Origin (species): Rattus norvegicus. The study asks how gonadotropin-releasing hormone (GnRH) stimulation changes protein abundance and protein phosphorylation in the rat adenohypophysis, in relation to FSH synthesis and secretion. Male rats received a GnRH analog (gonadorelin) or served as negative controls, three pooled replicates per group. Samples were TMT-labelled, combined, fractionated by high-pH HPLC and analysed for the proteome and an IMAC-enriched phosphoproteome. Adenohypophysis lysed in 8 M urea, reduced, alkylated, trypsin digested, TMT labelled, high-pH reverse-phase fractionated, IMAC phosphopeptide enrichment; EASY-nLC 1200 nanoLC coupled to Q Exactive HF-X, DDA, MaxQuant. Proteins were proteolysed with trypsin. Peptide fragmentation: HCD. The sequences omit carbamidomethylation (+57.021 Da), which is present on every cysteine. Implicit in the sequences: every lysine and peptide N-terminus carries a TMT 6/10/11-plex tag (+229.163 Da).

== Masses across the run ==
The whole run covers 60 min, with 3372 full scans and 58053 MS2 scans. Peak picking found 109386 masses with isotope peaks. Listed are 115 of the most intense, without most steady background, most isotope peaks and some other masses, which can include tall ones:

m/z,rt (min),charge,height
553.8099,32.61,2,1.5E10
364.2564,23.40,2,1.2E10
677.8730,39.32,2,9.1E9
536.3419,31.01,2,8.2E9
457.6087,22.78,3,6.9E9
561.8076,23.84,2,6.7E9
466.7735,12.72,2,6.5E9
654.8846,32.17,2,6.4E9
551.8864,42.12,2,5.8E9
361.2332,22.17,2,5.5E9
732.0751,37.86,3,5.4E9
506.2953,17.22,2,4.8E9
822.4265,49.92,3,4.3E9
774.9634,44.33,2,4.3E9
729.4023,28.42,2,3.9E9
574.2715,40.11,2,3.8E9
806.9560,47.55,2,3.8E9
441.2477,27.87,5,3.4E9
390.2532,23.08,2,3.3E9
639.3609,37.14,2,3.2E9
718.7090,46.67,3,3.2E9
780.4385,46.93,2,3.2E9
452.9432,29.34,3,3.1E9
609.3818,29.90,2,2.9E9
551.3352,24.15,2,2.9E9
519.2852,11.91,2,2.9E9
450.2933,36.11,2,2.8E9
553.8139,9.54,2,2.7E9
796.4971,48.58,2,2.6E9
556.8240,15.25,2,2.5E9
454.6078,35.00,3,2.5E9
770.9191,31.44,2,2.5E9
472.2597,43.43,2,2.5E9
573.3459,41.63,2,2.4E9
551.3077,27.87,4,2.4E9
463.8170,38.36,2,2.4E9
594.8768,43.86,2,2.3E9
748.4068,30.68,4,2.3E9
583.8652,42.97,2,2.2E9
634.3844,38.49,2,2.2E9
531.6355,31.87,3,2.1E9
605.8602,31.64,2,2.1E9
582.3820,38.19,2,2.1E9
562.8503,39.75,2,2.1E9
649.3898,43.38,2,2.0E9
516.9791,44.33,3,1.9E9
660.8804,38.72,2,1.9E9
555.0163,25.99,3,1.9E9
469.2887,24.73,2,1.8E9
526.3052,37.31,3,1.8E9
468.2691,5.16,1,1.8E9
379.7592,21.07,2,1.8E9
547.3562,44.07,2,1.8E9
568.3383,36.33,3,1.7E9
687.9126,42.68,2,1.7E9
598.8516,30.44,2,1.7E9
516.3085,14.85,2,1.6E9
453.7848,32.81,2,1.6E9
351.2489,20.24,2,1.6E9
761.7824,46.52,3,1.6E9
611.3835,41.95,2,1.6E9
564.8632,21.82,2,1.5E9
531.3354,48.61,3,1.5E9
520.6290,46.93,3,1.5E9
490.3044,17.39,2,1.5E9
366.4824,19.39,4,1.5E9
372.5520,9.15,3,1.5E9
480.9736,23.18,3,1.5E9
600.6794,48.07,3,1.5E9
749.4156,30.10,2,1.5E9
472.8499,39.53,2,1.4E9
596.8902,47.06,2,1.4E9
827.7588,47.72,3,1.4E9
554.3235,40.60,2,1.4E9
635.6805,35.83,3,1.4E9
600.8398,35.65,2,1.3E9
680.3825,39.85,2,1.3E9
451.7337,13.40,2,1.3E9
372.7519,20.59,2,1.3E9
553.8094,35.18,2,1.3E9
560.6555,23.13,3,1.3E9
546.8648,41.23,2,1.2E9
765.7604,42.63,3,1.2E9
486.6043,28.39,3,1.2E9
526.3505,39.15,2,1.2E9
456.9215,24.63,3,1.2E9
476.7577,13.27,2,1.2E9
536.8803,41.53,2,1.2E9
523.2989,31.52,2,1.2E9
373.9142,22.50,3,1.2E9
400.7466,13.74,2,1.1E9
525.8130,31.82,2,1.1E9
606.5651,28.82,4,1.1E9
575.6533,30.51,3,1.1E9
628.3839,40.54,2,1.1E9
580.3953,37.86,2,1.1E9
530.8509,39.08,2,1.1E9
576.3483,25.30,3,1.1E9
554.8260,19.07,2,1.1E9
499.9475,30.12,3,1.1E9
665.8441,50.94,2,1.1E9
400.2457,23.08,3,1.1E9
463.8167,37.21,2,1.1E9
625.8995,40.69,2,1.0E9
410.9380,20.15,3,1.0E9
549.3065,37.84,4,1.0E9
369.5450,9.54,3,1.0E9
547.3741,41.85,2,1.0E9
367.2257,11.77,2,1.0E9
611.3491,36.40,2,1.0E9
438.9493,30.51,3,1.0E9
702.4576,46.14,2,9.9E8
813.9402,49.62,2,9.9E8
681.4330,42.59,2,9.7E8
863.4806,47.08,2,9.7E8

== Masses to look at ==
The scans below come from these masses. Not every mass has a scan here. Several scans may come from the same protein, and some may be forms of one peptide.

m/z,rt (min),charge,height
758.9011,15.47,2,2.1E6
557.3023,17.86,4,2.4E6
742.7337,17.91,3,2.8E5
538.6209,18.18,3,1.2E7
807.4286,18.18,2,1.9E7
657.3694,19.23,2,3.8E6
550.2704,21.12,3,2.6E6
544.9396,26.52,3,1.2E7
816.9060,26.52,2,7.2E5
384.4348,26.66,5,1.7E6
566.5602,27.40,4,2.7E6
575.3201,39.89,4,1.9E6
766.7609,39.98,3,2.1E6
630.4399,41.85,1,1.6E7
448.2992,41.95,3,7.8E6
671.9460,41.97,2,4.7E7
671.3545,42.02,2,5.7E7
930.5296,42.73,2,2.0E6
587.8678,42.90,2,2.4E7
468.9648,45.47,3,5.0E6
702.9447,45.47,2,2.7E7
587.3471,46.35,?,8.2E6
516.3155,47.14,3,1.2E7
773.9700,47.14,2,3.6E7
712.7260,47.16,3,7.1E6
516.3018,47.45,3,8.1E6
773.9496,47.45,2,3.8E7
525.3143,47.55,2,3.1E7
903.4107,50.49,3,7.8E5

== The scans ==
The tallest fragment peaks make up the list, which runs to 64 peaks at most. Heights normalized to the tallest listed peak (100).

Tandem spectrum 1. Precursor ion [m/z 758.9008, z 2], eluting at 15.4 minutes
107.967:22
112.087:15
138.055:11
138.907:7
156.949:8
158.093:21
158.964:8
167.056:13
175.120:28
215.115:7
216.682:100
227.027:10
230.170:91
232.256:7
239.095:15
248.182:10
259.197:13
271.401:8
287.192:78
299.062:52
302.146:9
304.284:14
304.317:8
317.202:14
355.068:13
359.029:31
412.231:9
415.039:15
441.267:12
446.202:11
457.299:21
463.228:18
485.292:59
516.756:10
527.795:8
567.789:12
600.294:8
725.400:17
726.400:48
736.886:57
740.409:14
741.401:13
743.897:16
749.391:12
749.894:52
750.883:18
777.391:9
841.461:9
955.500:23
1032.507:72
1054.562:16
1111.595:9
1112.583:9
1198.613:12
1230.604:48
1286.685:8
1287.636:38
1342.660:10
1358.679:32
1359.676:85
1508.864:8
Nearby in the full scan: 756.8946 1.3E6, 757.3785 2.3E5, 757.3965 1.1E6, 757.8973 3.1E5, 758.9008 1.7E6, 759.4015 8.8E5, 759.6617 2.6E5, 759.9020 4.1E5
Suggested sequence: GPTPSATNVGSSGR
Estimated probability: 99%
From: Protein transport protein Sec61 subunit beta (Sec61b, F7F271)
Interpreted peaks: 175.120 -> y1; 463.228 -> y5; 777.391 -> y8; 1032.507 -> y11; 516.756 -> y11^2+; 1230.604 -> y13; 287.192 -> b1; 485.292 -> b3; 740.409 -> b6; 841.461 -> b7; 955.500 -> b8; 1054.562 -> b9; 1111.595 -> b10; 1198.613 -> b11; 1342.660 -> b13; 158.093 -> y1-NH3; 215.115 -> y2-NH3; 302.146 -> y3-NH3; 446.202 -> y5-NH3; 259.197 -> a1; 457.299 -> a3; 749.894 -> precursor-H2O^2+; 112.087 -> imm(R-NH3); 230.170 -> tag ion

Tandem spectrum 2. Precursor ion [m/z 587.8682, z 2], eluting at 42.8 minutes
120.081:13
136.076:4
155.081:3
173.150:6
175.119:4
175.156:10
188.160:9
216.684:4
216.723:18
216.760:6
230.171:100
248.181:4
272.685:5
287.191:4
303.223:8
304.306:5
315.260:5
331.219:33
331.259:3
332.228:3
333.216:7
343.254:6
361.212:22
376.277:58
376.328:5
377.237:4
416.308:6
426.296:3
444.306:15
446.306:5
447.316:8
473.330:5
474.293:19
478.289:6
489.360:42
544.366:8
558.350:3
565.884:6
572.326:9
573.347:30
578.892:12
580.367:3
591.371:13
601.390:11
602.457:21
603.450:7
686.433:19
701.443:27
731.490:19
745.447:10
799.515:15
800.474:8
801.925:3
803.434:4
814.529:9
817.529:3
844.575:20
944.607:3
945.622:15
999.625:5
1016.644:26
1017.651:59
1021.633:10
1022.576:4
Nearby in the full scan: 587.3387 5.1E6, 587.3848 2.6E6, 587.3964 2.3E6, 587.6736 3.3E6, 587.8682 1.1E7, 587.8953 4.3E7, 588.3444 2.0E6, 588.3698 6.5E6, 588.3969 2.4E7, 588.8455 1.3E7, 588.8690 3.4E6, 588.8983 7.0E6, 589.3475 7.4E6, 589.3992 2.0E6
Suggested sequence: MLSAVLRR
Estimated probability: 35%
From: Mitochondrial disaggregase (Clpb, Q9WTT2), if the peptide is right
Interpreted peaks: 175.119 -> y1; 331.219 -> y2; 444.306 -> y3; 701.443 -> y6; 814.529 -> y7; 361.212 -> b1; 474.293 -> b2; 426.296 -> y3-H2O; 333.216 -> a1; 446.306 -> a2; 230.171 -> tag ion
Another precursor seems to contribute: FTLPGPSTEGPAK, charge 3, m/z 587.34; its peaks: 376.277 -> y1; 447.316 -> y2; 478.289 -> b2; 544.366 -> y3; 591.371 -> b3; 601.390 -> y4; 745.447 -> b5

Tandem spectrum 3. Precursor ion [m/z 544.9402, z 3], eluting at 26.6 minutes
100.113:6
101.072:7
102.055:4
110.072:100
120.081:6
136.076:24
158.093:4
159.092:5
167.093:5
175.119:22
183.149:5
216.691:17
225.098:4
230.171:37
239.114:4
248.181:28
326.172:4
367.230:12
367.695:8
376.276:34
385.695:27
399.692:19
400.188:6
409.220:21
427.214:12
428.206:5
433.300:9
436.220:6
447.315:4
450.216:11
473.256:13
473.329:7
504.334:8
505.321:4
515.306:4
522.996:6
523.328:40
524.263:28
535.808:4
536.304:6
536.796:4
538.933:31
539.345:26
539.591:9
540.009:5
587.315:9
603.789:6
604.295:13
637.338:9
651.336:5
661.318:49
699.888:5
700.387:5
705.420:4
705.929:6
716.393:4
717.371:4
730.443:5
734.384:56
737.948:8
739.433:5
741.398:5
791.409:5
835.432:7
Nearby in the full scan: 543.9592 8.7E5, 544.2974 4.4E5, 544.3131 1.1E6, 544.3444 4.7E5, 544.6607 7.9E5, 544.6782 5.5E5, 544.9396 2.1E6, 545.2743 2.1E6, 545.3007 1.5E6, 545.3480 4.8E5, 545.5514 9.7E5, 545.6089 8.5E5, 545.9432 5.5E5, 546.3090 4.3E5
Suggested sequence: NEMGHTPLDYAR
Estimated probability: 99%
From: Mitochondrial disaggregase (Clpb, Q9WTT2)
Interpreted peaks: 175.119 -> y1; 409.220 -> y3; 734.384 -> y6; 367.695 -> y6^2+; 835.432 -> y7; 473.256 -> b2; 604.295 -> b3; 661.318 -> b4; 399.692 -> b5^2+; 450.216 -> b6^2+; 158.093 -> y1-NH3; 603.789 -> b9-H2O^2+; 538.933 -> precursor-H2O^3+; 239.114 -> internal HT; 326.172 -> internal PLD; 102.055 -> imm(E); 110.072 -> imm(H); 136.076 -> imm(Y); 230.171 -> tag ion

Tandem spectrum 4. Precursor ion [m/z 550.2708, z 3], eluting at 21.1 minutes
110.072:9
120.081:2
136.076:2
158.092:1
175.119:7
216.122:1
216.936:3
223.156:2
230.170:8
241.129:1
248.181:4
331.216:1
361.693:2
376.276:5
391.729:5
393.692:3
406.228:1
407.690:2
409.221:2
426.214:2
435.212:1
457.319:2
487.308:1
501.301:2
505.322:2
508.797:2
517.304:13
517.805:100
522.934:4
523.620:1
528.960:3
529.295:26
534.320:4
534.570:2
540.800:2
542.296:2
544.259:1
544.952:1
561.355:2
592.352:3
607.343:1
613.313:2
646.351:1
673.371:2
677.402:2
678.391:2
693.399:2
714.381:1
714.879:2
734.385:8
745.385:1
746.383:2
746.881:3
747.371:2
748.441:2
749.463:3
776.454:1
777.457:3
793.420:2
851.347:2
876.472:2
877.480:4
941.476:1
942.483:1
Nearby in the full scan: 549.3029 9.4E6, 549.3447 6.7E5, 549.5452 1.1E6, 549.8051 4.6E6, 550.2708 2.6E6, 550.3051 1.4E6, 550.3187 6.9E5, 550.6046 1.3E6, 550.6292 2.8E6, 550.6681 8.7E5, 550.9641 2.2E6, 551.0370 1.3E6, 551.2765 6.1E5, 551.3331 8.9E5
Compared with scan 3, the neutral mass is about 15.99 Da heavier. The peaks in common include scan 3's y1, y3 and y6. Moved by the same mass, divided by the ion's charge: that scan's b5^2+ to 407.690.
Suggested sequence: NEM[Oxidation]GHTPLDYAR
Estimated probability: 90%
From: Mitochondrial disaggregase (Clpb, Q9WTT2)
Interpreted peaks: 175.119 -> y1; 409.221 -> y3; 734.385 -> y6; 407.690 -> b5^2+; 158.092 -> y1-NH3; 613.313 -> b4-CH4SO; 544.259 -> precursor-H2O^3+; 110.072 -> imm(H); 136.076 -> imm(Y); 230.170 -> tag ion

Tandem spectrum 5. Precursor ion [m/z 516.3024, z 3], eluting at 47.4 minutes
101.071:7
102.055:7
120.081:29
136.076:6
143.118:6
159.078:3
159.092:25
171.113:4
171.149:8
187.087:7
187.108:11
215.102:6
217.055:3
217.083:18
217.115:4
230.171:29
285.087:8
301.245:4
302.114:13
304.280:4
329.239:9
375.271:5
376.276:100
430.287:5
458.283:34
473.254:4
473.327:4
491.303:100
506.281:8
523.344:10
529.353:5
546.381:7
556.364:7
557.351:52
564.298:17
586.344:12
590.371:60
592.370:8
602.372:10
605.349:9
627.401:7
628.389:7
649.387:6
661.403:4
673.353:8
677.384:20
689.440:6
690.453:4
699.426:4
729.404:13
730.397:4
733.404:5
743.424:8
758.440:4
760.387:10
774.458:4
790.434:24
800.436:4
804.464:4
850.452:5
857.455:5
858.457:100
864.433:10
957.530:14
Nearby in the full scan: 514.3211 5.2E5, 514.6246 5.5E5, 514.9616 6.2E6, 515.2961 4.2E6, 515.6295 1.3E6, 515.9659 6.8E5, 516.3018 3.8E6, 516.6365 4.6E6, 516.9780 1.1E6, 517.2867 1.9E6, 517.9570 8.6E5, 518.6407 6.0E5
Suggested sequence: VEVWDVVDK
Estimated probability: 99%
From: Rab-like protein 6 (Rabl6, A6JT87)
Interpreted peaks: 376.276 -> y1; 491.303 -> y2; 590.371 -> y3; 689.440 -> y4; 804.464 -> y5; 329.239 -> b1; 458.283 -> b2; 557.351 -> b3; 743.424 -> b4; 858.457 -> b5; 957.530 -> b6; 301.245 -> a1; 430.287 -> a2; 529.353 -> a3; 187.108 -> internal DV-CO; 215.102 -> internal DV; 302.114 -> internal WD; 102.055 -> imm(E); 159.092 -> imm(W); 230.171 -> tag ion

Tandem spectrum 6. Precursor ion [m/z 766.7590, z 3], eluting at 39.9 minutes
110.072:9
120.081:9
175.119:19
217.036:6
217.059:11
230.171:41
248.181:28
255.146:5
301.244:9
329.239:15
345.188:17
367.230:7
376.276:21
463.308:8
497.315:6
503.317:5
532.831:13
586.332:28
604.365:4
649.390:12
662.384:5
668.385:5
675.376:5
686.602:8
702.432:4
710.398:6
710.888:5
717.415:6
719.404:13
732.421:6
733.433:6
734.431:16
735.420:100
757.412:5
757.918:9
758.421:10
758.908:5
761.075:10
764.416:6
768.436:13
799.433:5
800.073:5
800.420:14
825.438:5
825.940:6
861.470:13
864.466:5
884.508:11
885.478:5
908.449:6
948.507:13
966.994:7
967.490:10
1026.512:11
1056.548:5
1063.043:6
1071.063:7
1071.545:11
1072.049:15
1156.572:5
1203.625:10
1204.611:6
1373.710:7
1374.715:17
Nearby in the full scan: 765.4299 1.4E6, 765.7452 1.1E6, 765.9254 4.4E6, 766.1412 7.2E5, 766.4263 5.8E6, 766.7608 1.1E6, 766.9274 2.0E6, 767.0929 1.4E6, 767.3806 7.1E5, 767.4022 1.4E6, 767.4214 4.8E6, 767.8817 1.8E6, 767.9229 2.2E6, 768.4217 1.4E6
Suggested sequence: LRPHFLAVCNPDWSK
Estimated probability: 99%
From: Phospholipid phosphatase 1 (Plpp1, O08564)
Interpreted peaks: 376.276 -> y1; 463.308 -> y2; 649.390 -> y3; 764.416 -> y4; 861.470 -> y5; 497.315 -> b6^2+; 532.831 -> b7^2+; 662.384 -> b9^2+; 719.404 -> b10^2+; 825.438 -> b12^2+; 710.398 -> b10-H2O^2+; 710.888 -> b10-NH3^2+; 761.075 -> precursor-NH3^3+; 110.072 -> imm(H); 120.081 -> imm(F); 230.171 -> tag ion; 825.940 -> b12^2+ iso1

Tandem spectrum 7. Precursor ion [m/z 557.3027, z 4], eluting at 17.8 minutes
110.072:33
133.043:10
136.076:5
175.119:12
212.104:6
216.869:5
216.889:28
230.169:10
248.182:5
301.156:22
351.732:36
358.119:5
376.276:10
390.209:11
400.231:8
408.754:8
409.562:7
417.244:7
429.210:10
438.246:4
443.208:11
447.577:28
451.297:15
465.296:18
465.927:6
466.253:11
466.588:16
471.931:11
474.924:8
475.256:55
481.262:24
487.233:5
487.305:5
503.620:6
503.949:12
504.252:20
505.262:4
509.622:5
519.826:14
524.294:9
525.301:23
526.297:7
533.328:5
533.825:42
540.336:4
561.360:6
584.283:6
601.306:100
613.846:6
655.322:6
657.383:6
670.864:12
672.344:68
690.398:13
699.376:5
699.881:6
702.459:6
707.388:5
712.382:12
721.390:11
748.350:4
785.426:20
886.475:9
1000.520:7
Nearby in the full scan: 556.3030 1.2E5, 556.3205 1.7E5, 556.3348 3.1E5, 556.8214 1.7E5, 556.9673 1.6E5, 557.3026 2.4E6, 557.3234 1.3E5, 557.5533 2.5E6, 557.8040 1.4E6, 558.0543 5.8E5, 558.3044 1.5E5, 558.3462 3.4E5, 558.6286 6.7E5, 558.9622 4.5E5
Suggested sequence: KN[Deamidated]NIHCNTIAPNAGSR
Estimated probability: 99%
From: Peroxisomal multifunctional enzyme type 2 (Hsd17b4, P97852)
Interpreted peaks: 175.119 -> y1; 390.209 -> y4; 504.252 -> y5; 601.306 -> y6; 301.156 -> y6^2+; 672.344 -> y7; 785.426 -> y8; 886.475 -> y9; 1000.520 -> y10; 702.459 -> b2; 351.732 -> b2^2+; 408.754 -> b3^2+; 465.296 -> b4^2+; 533.825 -> b5^2+; 613.846 -> b6^2+; 409.562 -> b6^3+; 670.864 -> b7^2+; 447.577 -> b7^3+; 721.390 -> b8^2+; 481.262 -> b8^3+; 487.233 -> y5-NH3; 584.283 -> y6-NH3; 655.322 -> y7-NH3; 712.382 -> b8-H2O^2+; 212.104 -> internal PN; 110.072 -> imm(H); 133.043 -> imm(C(cam)); 230.169 -> tag ion

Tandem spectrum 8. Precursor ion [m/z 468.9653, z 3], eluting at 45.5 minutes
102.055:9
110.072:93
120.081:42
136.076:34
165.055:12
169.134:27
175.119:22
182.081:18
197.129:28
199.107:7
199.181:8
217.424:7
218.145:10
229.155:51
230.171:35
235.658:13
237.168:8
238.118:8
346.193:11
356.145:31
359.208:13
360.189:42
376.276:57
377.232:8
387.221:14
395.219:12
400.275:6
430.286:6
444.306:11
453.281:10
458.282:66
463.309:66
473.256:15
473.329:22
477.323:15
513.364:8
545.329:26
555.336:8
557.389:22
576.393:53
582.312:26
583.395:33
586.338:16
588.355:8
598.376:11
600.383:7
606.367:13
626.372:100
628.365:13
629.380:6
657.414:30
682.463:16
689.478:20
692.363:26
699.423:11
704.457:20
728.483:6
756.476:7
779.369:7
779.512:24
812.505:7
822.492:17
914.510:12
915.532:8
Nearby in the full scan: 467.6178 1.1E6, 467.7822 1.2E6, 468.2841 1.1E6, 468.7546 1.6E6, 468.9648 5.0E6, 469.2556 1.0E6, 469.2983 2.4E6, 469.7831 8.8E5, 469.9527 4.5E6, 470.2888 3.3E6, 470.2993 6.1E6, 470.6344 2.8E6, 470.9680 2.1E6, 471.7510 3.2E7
Suggested sequence: EVPAPVLPVVR
Estimated probability: 99%
From: Ubiquitin carboxyl-terminal hydrolase 39 (Usp39, A6IAA2)
Interpreted peaks: 175.119 -> y1; 235.658 -> y4^2+; 583.395 -> y5; 682.463 -> y6; 779.512 -> y7; 458.282 -> b2; 555.336 -> b3; 626.372 -> b4; 822.492 -> b6; 453.281 -> y4-NH3; 430.286 -> a2; 598.376 -> a4; 102.055 -> imm(E); 230.171 -> tag ion

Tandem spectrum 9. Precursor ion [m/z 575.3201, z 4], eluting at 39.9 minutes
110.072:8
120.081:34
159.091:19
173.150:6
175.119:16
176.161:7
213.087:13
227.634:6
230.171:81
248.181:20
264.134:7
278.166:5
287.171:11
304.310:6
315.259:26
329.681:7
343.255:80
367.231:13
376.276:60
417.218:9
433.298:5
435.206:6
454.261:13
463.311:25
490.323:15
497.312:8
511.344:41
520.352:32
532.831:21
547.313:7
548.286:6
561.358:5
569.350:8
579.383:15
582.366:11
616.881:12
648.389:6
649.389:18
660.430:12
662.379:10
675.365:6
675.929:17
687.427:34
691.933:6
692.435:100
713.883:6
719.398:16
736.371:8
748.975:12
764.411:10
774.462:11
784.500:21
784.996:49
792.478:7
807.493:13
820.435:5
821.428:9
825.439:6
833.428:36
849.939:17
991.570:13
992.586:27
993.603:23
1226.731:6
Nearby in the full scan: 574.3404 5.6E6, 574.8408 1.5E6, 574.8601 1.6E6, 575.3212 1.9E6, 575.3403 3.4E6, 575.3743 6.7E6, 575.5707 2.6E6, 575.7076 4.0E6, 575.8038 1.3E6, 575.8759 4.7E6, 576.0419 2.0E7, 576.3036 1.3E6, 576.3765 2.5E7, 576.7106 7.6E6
The same neutral mass as scan 6, in a different charge state and at about the same time. Shared peaks include that scan's b7^2+, b9^2+, b10^2+, b12^2+, y1, y2, y3 and y4.
Suggested sequence: LRPHFLAVCNPDWSK
Estimated probability: 99%
From: Phospholipid phosphatase 1 (Plpp1, O08564)
Interpreted peaks: 376.276 -> y1; 463.311 -> y2; 649.389 -> y3; 764.411 -> y4; 343.255 -> b1; 367.231 -> b4^2+; 993.603 -> b6; 497.312 -> b6^2+; 532.831 -> b7^2+; 582.366 -> b8^2+; 662.379 -> b9^2+; 719.398 -> b10^2+; 825.439 -> b12^2+; 579.383 -> b3-NH3; 315.259 -> a1; 110.072 -> imm(H); 120.081 -> imm(F); 159.091 -> imm(W); 230.171 -> tag ion

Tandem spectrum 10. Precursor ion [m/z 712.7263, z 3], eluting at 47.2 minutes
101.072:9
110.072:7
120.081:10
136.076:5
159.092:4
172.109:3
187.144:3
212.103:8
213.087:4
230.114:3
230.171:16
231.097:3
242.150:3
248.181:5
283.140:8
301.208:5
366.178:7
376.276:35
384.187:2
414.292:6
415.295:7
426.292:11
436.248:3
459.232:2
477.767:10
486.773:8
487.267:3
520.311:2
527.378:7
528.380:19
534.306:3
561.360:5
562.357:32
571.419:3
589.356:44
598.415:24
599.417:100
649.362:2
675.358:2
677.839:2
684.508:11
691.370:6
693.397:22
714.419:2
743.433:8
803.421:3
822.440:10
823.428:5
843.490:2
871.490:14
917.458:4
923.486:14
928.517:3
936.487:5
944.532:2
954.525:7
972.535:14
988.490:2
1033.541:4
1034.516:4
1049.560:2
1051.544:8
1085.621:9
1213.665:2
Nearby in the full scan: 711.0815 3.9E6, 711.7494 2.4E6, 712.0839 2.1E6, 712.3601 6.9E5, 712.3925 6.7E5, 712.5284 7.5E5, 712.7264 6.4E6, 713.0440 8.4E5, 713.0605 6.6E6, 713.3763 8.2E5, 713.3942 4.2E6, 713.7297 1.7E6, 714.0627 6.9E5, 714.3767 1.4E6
Suggested sequence: PVYPGQTLQTEMWK
Estimated probability: 99%
From: Peroxisomal multifunctional enzyme type 2 (Hsd17b4, P97852)
Interpreted peaks: 376.276 -> y1; 562.357 -> y2; 693.397 -> y3; 822.440 -> y4; 923.486 -> y5; 1051.544 -> y6; 426.292 -> b2; 589.356 -> b3; 743.433 -> b5; 871.490 -> b6; 972.535 -> b7; 1085.621 -> b8; 1033.541 -> y6-H2O; 1034.516 -> y6-NH3; 954.525 -> b7-H2O; 561.360 -> a3; 843.490 -> a6; 212.103 -> internal QT-H2O; 213.087 -> internal TE-H2O; 230.114 -> internal QT; 231.097 -> internal TE; 242.150 -> internal LQ; 283.140 -> internal PGQ; 384.187 -> internal PGQT; 101.072 -> imm(Q); 136.076 -> imm(Y); 159.092 -> imm(W); 230.171 -> tag ion

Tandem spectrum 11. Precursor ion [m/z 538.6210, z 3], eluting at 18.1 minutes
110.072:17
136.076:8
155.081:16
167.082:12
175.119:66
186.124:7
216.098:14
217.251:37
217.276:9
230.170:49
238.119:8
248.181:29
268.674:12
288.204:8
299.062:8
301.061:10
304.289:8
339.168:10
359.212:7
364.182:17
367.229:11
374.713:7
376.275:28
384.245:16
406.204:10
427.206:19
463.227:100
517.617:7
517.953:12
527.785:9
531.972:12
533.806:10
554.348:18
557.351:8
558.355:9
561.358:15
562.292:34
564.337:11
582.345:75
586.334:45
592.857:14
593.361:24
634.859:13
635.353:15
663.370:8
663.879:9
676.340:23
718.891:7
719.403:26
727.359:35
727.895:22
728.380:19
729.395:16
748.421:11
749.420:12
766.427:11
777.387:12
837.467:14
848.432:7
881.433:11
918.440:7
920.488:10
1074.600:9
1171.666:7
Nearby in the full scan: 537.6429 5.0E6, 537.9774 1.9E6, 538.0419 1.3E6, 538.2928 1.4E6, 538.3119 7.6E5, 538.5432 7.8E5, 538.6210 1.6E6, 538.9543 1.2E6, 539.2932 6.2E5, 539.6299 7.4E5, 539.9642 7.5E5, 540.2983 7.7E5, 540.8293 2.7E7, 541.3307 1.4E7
Relative to scan 1, this peptide measures about 97.05 Da heavier. The peaks in common include scan 1's y1, y5 and y8. Moved by the same mass: that scan's b1 to 384.245 (b2 here), b3 to 582.345 (b4 here), b6 to 837.467 (b7 here).
Suggested sequence: PGPTPSATNVGSSGR
Estimated probability: 99%
From: Protein transport protein Sec61 subunit beta (Sec61b, F7F271)
Interpreted peaks: 175.119 -> y1; 406.204 -> y4; 463.227 -> y5; 562.292 -> y6; 676.340 -> y7; 777.387 -> y8; 848.432 -> y9; 384.245 -> b2; 582.345 -> b4; 766.427 -> b6; 837.467 -> b7; 564.337 -> b4-H2O; 748.421 -> b6-H2O; 554.348 -> a4; 230.170 -> tag ion

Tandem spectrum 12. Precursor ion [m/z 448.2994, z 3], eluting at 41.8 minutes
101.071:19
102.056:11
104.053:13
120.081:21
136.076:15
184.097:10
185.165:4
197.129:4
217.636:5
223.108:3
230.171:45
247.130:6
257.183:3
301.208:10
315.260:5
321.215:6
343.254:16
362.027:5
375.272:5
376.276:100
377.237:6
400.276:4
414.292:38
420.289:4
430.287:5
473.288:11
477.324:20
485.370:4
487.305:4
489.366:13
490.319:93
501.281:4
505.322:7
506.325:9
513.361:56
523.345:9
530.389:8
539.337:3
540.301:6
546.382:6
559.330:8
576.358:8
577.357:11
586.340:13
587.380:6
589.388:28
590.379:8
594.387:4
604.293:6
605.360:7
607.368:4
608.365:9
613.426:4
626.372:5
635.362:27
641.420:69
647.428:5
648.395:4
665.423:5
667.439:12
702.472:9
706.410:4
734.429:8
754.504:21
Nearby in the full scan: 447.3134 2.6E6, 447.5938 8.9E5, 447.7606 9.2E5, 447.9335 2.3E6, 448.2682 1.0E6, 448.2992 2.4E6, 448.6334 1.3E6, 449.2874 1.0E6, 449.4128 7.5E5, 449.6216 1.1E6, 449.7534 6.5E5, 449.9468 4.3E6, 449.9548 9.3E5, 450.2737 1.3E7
Suggested sequence: AIVQLVNK
Estimated probability: 99%
From: Platelet-activating factor acetylhydrolase IB subunit alpha1 (Pafah1b3, O35263)
Interpreted peaks: 376.276 -> y1; 490.319 -> y2; 589.388 -> y3; 702.472 -> y4; 301.208 -> b1; 414.292 -> b2; 513.361 -> b3; 641.420 -> b4; 754.504 -> b5; 473.288 -> y2-NH3; 485.370 -> a3; 613.426 -> a4; 101.071 -> imm(Q); 230.171 -> tag ion

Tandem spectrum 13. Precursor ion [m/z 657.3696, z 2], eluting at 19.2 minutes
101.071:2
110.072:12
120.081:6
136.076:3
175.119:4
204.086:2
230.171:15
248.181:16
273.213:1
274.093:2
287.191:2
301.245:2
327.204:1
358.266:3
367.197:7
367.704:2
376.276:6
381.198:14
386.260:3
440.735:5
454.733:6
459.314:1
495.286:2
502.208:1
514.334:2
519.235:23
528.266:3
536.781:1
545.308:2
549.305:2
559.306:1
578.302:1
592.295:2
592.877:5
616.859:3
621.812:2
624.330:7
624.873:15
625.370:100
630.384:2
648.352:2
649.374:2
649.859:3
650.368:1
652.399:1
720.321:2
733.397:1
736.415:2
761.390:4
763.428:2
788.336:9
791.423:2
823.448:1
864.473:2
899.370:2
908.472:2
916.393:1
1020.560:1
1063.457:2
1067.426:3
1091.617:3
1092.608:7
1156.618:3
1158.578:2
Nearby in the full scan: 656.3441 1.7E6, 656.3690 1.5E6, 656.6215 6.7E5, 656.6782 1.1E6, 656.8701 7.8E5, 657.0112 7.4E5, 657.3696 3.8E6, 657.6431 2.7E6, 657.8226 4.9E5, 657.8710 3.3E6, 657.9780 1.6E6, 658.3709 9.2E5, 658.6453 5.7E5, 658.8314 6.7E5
Suggested sequence: GVQYNM[Oxidation]K
Estimated probability: 90%
From: Rab-like protein 6 (Rabl6, A6JT87)
Interpreted peaks: 376.276 -> y1; 287.191 -> b1; 386.260 -> b2; 791.423 -> b5; 459.314 -> y2-CH4SO; 736.415 -> y4-CH4SO; 864.473 -> y5-CH4SO; 358.266 -> a2; 763.428 -> a5; 625.370 -> precursor-CH4SO^2+; 648.352 -> precursor-H2O^2+; 101.071 -> imm(Q); 136.076 -> imm(Y); 230.171 -> tag ion
Another precursor seems to contribute: HQEHFFQPGDPCSR, charge 3, m/z 657.64; its peaks: 175.119 -> y1; 495.286 -> b2; 519.235 -> y4; 624.330 -> b3; 761.390 -> b4; 788.336 -> y7; 916.393 -> y8; 1063.457 -> y9

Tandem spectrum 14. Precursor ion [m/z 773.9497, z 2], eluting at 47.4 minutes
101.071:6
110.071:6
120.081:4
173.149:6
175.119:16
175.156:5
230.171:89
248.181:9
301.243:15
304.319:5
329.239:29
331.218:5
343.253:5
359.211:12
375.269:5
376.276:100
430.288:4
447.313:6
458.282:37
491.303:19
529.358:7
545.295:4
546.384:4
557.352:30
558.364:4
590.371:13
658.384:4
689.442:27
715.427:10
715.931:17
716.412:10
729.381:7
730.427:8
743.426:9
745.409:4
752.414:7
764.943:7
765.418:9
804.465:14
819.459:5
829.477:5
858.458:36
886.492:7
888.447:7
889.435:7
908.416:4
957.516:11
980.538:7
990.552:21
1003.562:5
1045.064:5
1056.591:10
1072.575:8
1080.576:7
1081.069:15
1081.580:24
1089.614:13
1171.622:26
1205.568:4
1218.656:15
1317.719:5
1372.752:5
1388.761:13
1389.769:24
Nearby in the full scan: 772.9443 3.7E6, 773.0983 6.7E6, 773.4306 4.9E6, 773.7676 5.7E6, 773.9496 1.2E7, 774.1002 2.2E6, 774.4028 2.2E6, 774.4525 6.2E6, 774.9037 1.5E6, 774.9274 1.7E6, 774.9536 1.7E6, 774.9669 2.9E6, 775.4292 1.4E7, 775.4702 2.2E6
The same neutral mass as scan 5, in a different charge state and at about the same time. Shared peaks include scan 5's b4, b5, b6, y1, y2, y3, y4 and y5.
Suggested sequence: VEVWDVVDK
Estimated probability: 99%
From: Rab-like protein 6 (Rabl6, A6JT87)
Interpreted peaks: 376.276 -> y1; 491.303 -> y2; 590.371 -> y3; 689.442 -> y4; 804.465 -> y5; 990.552 -> y6; 1089.614 -> y7; 1218.656 -> y8; 329.239 -> b1; 458.282 -> b2; 557.352 -> b3; 743.426 -> b4; 858.458 -> b5; 957.516 -> b6; 1056.591 -> b7; 1171.622 -> b8; 301.243 -> a1; 430.288 -> a2; 529.358 -> a3; 764.943 -> precursor-H2O^2+; 230.171 -> tag ion

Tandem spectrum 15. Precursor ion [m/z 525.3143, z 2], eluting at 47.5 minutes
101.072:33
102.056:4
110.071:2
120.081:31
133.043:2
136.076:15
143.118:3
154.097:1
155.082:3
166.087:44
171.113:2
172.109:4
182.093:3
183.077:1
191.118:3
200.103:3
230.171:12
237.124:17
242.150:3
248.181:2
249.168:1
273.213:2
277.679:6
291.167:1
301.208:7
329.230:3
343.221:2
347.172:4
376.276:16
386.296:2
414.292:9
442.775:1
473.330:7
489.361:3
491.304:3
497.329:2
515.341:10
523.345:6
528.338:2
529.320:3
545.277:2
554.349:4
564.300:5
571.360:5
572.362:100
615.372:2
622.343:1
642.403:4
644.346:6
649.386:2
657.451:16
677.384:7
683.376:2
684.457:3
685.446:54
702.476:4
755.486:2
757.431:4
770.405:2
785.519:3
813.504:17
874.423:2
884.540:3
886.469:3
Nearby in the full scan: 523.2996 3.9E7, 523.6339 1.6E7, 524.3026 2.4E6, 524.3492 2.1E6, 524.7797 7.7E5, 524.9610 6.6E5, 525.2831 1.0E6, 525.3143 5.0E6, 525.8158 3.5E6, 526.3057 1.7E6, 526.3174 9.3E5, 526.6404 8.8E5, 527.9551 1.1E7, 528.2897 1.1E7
Suggested sequence: AITGIQAF
Estimated probability: 99%
From: Glutaryl-CoA dehydrogenase, mitochondrial (Gcdh, A6IY64)
Interpreted peaks: 166.087 -> y1; 237.124 -> y2; 301.208 -> b1; 414.292 -> b2; 515.341 -> b3; 572.362 -> b4; 685.446 -> b5; 813.504 -> b6; 884.540 -> b7; 347.172 -> y3-H2O; 497.329 -> b3-H2O; 554.349 -> b4-H2O; 273.213 -> a1; 386.296 -> a2; 657.451 -> a5; 143.118 -> internal GI-CO; 171.113 -> internal GI; 172.109 -> internal QA-CO; 200.103 -> internal QA; 242.150 -> internal IQ; 101.072 -> imm(Q); 120.081 -> imm(F); 230.171 -> tag ion

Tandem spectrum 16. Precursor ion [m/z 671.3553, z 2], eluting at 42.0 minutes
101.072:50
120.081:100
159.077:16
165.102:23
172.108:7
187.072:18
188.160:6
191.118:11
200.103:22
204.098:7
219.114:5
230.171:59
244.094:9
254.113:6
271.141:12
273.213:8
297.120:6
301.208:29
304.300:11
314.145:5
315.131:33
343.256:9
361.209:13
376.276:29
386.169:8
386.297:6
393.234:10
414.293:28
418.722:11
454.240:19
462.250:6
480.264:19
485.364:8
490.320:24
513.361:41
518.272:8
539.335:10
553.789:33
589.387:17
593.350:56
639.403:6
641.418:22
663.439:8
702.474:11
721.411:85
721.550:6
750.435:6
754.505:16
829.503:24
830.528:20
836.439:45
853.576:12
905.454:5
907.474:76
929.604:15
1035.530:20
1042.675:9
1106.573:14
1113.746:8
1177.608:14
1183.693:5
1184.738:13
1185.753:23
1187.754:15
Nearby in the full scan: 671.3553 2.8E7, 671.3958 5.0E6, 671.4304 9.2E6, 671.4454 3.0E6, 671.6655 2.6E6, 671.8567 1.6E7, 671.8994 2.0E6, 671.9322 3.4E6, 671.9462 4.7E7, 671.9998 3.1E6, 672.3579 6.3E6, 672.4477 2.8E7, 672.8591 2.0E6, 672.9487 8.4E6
Suggested sequence: no confident match
Several fragments fit a peptide of similar m/z: AIVQLVNK, charge 2, m/z 671.95; its peaks: 376.276 -> y1; 414.293 -> b2; 490.320 -> y2; 513.361 -> b3; 589.387 -> y3; 641.418 -> b4; 702.474 -> y4; 754.505 -> b5; 830.528 -> y5; 853.576 -> b6; 929.604 -> y6

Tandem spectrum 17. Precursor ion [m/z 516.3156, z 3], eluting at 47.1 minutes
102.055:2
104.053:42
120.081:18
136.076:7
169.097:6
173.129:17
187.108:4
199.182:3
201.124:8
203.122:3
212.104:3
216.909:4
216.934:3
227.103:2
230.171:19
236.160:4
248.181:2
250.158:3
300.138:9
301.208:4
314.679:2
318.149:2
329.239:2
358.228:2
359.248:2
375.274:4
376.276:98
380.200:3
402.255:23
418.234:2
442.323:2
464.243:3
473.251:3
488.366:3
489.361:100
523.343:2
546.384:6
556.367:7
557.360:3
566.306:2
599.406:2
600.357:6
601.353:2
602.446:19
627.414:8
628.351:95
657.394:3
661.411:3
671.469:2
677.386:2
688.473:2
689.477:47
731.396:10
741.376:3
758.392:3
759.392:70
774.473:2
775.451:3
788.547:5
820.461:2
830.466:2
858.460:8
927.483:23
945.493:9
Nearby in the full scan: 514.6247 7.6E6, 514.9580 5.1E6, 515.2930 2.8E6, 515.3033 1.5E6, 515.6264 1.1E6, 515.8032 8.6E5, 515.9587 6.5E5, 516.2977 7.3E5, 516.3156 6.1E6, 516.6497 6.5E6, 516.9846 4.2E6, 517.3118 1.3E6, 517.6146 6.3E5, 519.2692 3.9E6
Suggested sequence: ATPEMVSLLK
Estimated probability: 99%
From: Glutaryl-CoA dehydrogenase, mitochondrial (Gcdh, A6IY64)
Interpreted peaks: 376.276 -> y1; 489.361 -> y2; 602.446 -> y3; 689.477 -> y4; 788.547 -> y5; 301.208 -> b1; 402.255 -> b2; 628.351 -> b4; 759.392 -> b5; 858.460 -> b6; 945.493 -> b7; 359.248 -> y1-NH3; 671.469 -> y4-H2O; 741.376 -> b5-H2O; 927.483 -> b7-H2O; 600.357 -> a4; 731.396 -> a5; 830.466 -> a6; 169.097 -> internal VS-H2O; 173.129 -> internal SL-CO; 187.108 -> internal VS; 201.124 -> internal SL; 227.103 -> internal PE; 300.138 -> internal MVS-H2O; 318.149 -> internal MVS; 102.055 -> imm(E); 104.053 -> imm(M); 230.171 -> tag ion

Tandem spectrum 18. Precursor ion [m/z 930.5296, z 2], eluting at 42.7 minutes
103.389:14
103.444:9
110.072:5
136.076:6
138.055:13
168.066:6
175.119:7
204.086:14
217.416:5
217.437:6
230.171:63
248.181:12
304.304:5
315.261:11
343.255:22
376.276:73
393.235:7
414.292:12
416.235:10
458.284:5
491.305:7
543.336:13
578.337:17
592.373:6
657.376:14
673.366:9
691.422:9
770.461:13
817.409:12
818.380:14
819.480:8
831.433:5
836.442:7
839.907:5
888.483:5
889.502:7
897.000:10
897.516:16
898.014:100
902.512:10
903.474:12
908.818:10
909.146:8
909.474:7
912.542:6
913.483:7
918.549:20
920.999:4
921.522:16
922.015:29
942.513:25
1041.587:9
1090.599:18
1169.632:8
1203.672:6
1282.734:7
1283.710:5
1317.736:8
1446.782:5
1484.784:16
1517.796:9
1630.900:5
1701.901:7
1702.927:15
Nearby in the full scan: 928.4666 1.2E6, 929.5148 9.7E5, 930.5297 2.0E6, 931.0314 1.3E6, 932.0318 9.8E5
Suggested sequence: IAENLGDVQISDK
Estimated probability: 99%
From: Mitochondrial disaggregase (Clpb, Q9WTT2)
Interpreted peaks: 376.276 -> y1; 491.305 -> y2; 578.337 -> y3; 691.422 -> y4; 819.480 -> y5; 918.549 -> y6; 1090.599 -> y8; 1203.672 -> y9; 1317.736 -> y10; 1446.782 -> y11; 1517.796 -> y12; 343.255 -> b1; 414.292 -> b2; 543.336 -> b3; 657.376 -> b4; 770.461 -> b5; 942.513 -> b7; 1041.587 -> b8; 1169.632 -> b9; 1282.734 -> b10; 1484.784 -> b12; 315.261 -> a1; 921.522 -> precursor-H2O^2+; 922.015 -> precursor-NH3^2+; 230.171 -> tag ion

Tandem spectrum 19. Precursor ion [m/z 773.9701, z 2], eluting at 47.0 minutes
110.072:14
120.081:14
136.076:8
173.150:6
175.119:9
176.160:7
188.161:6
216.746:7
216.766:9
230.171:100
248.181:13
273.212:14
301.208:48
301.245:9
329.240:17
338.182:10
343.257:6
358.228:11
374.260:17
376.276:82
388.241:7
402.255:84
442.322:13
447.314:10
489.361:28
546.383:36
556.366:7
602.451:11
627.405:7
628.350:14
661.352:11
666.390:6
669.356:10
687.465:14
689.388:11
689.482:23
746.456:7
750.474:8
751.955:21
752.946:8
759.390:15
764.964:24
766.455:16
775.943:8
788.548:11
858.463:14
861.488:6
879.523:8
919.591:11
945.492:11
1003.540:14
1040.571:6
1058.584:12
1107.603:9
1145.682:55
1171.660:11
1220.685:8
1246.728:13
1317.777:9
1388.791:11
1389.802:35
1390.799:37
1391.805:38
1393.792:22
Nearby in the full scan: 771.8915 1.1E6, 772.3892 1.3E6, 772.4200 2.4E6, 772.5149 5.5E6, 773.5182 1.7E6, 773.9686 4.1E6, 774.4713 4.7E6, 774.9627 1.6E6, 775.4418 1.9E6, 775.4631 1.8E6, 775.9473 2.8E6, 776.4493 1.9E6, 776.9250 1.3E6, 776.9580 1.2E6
The same neutral mass as scan 17, in a different charge state and at about the same time. Recurring here: that scan's b5, b6, b7, y1, y2, y3, y4 and y5.
Suggested sequence: ATPEMVSLLK
Estimated probability: 99%
From: Glutaryl-CoA dehydrogenase, mitochondrial (Gcdh, A6IY64)
Interpreted peaks: 376.276 -> y1; 489.361 -> y2; 602.451 -> y3; 689.482 -> y4; 788.548 -> y5; 919.591 -> y6; 1145.682 -> y8; 1246.728 -> y9; 301.208 -> b1; 402.255 -> b2; 628.350 -> b4; 759.390 -> b5; 858.463 -> b6; 945.492 -> b7; 1058.584 -> b8; 1171.660 -> b9; 1040.571 -> b8-H2O; 273.212 -> a1; 374.260 -> a2; 764.964 -> precursor-H2O^2+; 230.171 -> tag ion

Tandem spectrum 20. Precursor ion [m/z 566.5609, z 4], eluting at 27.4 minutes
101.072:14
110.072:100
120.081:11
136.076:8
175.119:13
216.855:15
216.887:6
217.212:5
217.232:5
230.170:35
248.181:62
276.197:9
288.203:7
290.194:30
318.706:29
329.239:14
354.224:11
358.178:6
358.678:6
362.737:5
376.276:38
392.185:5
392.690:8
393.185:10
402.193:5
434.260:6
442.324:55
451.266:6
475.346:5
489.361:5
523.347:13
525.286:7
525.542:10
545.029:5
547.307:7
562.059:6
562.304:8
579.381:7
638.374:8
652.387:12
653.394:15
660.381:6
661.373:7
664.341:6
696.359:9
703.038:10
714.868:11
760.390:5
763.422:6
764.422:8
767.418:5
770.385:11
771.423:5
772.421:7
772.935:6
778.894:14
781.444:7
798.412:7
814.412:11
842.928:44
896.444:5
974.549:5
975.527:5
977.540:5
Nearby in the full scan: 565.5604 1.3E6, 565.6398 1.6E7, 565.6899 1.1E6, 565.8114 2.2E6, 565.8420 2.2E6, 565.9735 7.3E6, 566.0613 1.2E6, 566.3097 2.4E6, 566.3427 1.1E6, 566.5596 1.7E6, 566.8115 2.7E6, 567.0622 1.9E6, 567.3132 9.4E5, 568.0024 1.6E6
Suggested sequence: unassigned

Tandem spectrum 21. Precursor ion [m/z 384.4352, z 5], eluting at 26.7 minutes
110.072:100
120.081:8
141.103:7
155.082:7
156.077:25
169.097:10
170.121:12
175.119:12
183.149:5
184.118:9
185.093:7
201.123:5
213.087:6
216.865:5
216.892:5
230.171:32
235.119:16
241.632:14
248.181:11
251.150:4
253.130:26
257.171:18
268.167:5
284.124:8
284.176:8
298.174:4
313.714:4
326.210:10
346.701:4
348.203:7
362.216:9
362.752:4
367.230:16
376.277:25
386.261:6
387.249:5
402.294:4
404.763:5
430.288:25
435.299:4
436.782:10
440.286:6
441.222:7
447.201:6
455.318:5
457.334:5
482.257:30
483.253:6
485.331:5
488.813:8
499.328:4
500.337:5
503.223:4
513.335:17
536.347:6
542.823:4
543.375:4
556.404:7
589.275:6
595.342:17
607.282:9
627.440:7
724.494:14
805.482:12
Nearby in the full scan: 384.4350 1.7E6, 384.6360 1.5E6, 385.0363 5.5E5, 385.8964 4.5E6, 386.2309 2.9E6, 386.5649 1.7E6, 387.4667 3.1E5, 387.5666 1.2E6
Suggested sequence: HDLPLHPAVVKPH
Estimated probability: 99%
From: Probable ATP-dependent RNA helicase DDX56 (Ddx56, A0A0G2K0E0)
Interpreted peaks: 156.077 -> y1; 253.130 -> y2; 404.763 -> y5^2+; 440.286 -> y6^2+; 488.813 -> y7^2+; 326.210 -> y7^3+; 367.230 -> b1; 184.118 -> b1^2+; 482.257 -> b2; 241.632 -> b2^2+; 595.342 -> b3; 298.174 -> b3^2+; 346.701 -> b4^2+; 805.482 -> b5; 235.119 -> y2-H2O; 141.103 -> internal PA-CO; 169.097 -> internal PA; 251.150 -> internal LH; 268.167 -> internal PAV; 348.203 -> internal PLH; 455.318 -> internal KP; 457.334 -> internal VK; 556.404 -> internal VVK; 627.440 -> internal AVVK; 724.494 -> internal PAVVK; 110.072 -> imm(H); 230.171 -> tag ion

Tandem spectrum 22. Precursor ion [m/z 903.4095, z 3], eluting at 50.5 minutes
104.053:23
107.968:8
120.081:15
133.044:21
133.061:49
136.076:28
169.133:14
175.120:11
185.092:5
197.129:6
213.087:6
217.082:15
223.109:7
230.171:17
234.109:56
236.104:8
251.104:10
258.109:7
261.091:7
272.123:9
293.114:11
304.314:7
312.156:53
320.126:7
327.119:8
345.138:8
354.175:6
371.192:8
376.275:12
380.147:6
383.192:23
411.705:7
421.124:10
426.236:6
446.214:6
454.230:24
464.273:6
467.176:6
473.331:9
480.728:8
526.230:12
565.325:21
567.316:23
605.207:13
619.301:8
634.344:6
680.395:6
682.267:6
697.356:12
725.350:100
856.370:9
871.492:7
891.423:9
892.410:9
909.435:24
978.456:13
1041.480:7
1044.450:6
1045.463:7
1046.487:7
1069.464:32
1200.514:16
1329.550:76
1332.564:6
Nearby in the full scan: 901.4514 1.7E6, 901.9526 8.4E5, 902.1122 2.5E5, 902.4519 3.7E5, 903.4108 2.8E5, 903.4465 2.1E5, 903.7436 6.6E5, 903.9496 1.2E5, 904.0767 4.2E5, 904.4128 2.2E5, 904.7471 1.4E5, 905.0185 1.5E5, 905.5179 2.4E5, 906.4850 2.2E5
Suggested sequence: SFTCPSCMEPVDAALLSSYETN
Estimated probability: 90%
From: RING finger protein 11 (Rnf11, A6JYZ1)
Interpreted peaks: 133.061 -> y1; 234.109 -> y2; 464.273 -> b2; 565.325 -> b3; 725.350 -> b4; 909.435 -> b6; 1069.464 -> b7; 1200.514 -> b8; 1329.550 -> b9; 217.082 -> y2-NH3; 345.138 -> y3-H2O; 682.267 -> y6-H2O; 891.423 -> b6-H2O; 697.356 -> a4; 169.133 -> internal PV-CO; 185.092 -> internal PS; 197.129 -> internal PV; 223.109 -> internal SY-CO; 251.104 -> internal SY; 258.109 -> internal DAA; 261.091 -> internal ME; 293.114 -> internal YE; 312.156 -> internal PVD; 371.192 -> internal DAAL; 380.147 -> internal SYE; 383.192 -> internal PVDA; 421.124 -> internal CME; 454.230 -> internal PVDAA; 467.176 -> internal SSYE; 567.316 -> internal PVDAAL; 605.207 -> internal PSCME; 104.053 -> imm(M); 120.081 -> imm(F); 133.044 -> imm(C(cam)); 136.076 -> imm(Y); 230.171 -> tag ion

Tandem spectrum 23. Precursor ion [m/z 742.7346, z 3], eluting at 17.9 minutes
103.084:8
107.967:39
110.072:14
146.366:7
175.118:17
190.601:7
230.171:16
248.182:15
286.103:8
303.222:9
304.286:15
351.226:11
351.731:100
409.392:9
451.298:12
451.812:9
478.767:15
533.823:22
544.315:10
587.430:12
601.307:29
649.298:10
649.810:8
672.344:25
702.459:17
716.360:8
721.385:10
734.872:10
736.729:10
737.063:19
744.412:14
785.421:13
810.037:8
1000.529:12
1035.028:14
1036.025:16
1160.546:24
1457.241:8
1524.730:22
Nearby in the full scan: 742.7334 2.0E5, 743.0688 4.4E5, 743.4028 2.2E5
Same neutral mass as scan 7, in a different charge state and at about the same time. The peaks in common include scan 7's b2^2+, b5^2+, b8^2+, y1, y6, y7, y8 and y10.
Suggested sequence: KN[Deamidated]NIHCNTIAPNAGSR
Estimated probability: 99%
From: Peroxisomal multifunctional enzyme type 2 (Hsd17b4, P97852)
Interpreted peaks: 175.118 -> y1; 601.307 -> y6; 672.344 -> y7; 785.421 -> y8; 1000.529 -> y10; 1160.546 -> y11; 649.298 -> y12^2+; 1524.730 -> y14; 587.430 -> b1; 702.459 -> b2; 351.731 -> b2^2+; 533.823 -> b5^2+; 721.385 -> b8^2+; 736.729 -> precursor-H2O^3+; 737.063 -> precursor-NH3^3+; 110.072 -> imm(H); 230.171 -> tag ion

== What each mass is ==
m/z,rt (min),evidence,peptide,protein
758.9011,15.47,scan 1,GPTPSATNVGSSGR,Sec61b
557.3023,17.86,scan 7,KN[Deamidated]NIHCNTIAPNAGSR,Hsd17b4
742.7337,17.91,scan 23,KN[Deamidated]NIHCNTIAPNAGSR,Hsd17b4
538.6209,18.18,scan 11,PGPTPSATNVGSSGR,Sec61b
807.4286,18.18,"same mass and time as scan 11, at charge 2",PGPTPSATNVGSSGR,Sec61b
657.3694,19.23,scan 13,GVQYNM[Oxidation]K,Rabl6
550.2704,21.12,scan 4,NEM[Oxidation]GHTPLDYAR,Clpb
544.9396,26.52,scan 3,NEMGHTPLDYAR,Clpb
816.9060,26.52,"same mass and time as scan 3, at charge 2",NEMGHTPLDYAR,Clpb
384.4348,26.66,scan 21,HDLPLHPAVVKPH,Ddx56
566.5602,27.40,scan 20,unknown,-
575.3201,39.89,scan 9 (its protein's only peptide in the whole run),LRPHFLAVCNPDWSK,Plpp1 (rests on one peptide)
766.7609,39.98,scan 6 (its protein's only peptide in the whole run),LRPHFLAVCNPDWSK,Plpp1 (rests on one peptide)
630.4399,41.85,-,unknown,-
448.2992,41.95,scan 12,AIVQLVNK,Pafah1b3
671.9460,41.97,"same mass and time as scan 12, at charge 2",AIVQLVNK,Pafah1b3
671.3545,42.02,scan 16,unknown,-
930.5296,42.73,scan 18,IAENLGDVQISDK,Clpb
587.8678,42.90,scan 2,MLSAVLRR (only a guess),"Clpb, if the peptide is right"
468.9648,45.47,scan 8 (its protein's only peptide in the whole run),EVPAPVLPVVR,Usp39 (rests on one peptide)
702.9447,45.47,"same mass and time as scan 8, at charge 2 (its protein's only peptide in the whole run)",EVPAPVLPVVR,Usp39 (rests on one peptide)
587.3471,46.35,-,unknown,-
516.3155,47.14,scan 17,ATPEMVSLLK,Gcdh
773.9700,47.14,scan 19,ATPEMVSLLK,Gcdh
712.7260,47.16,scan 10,PVYPGQTLQTEMWK,Hsd17b4
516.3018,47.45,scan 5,VEVWDVVDK,Rabl6
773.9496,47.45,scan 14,VEVWDVVDK,Rabl6
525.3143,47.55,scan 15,AITGIQAF,Gcdh
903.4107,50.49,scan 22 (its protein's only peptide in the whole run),SFTCPSCMEPVDAALLSSYETN,Rnf11 (rests on one peptide)

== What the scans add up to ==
- Scans 1 and 11: 2 peptides of Protein transport protein Sec61 subunit beta (Sec61b, F7F271). These scans cover residues 2-16 of its 96 residues.
- Scans 3, 4 and 18: 2 peptides of Mitochondrial disaggregase (Clpb, Q9WTT2). These scans cover residues 266-277 and 491-503 of its 677 residues. Scan 2 may belong here too.
- Scans 5, 13 and 14: 2 peptides of Rab-like protein 6 (Rabl6, A6JT87). These scans cover residues 39-45 and 96-104 of its 731 residues.
- Scans 7, 10 and 23: 2 peptides of Peroxisomal multifunctional enzyme type 2 (Hsd17b4, P97852). These scans cover residues 184-199 and 565-578 of its 735 residues.
- Scans 15, 17 and 19: 2 peptides of Glutaryl-CoA dehydrogenase, mitochondrial (Gcdh, A6IY64). These scans cover residues 371-380 and 436-443 of its 447 residues.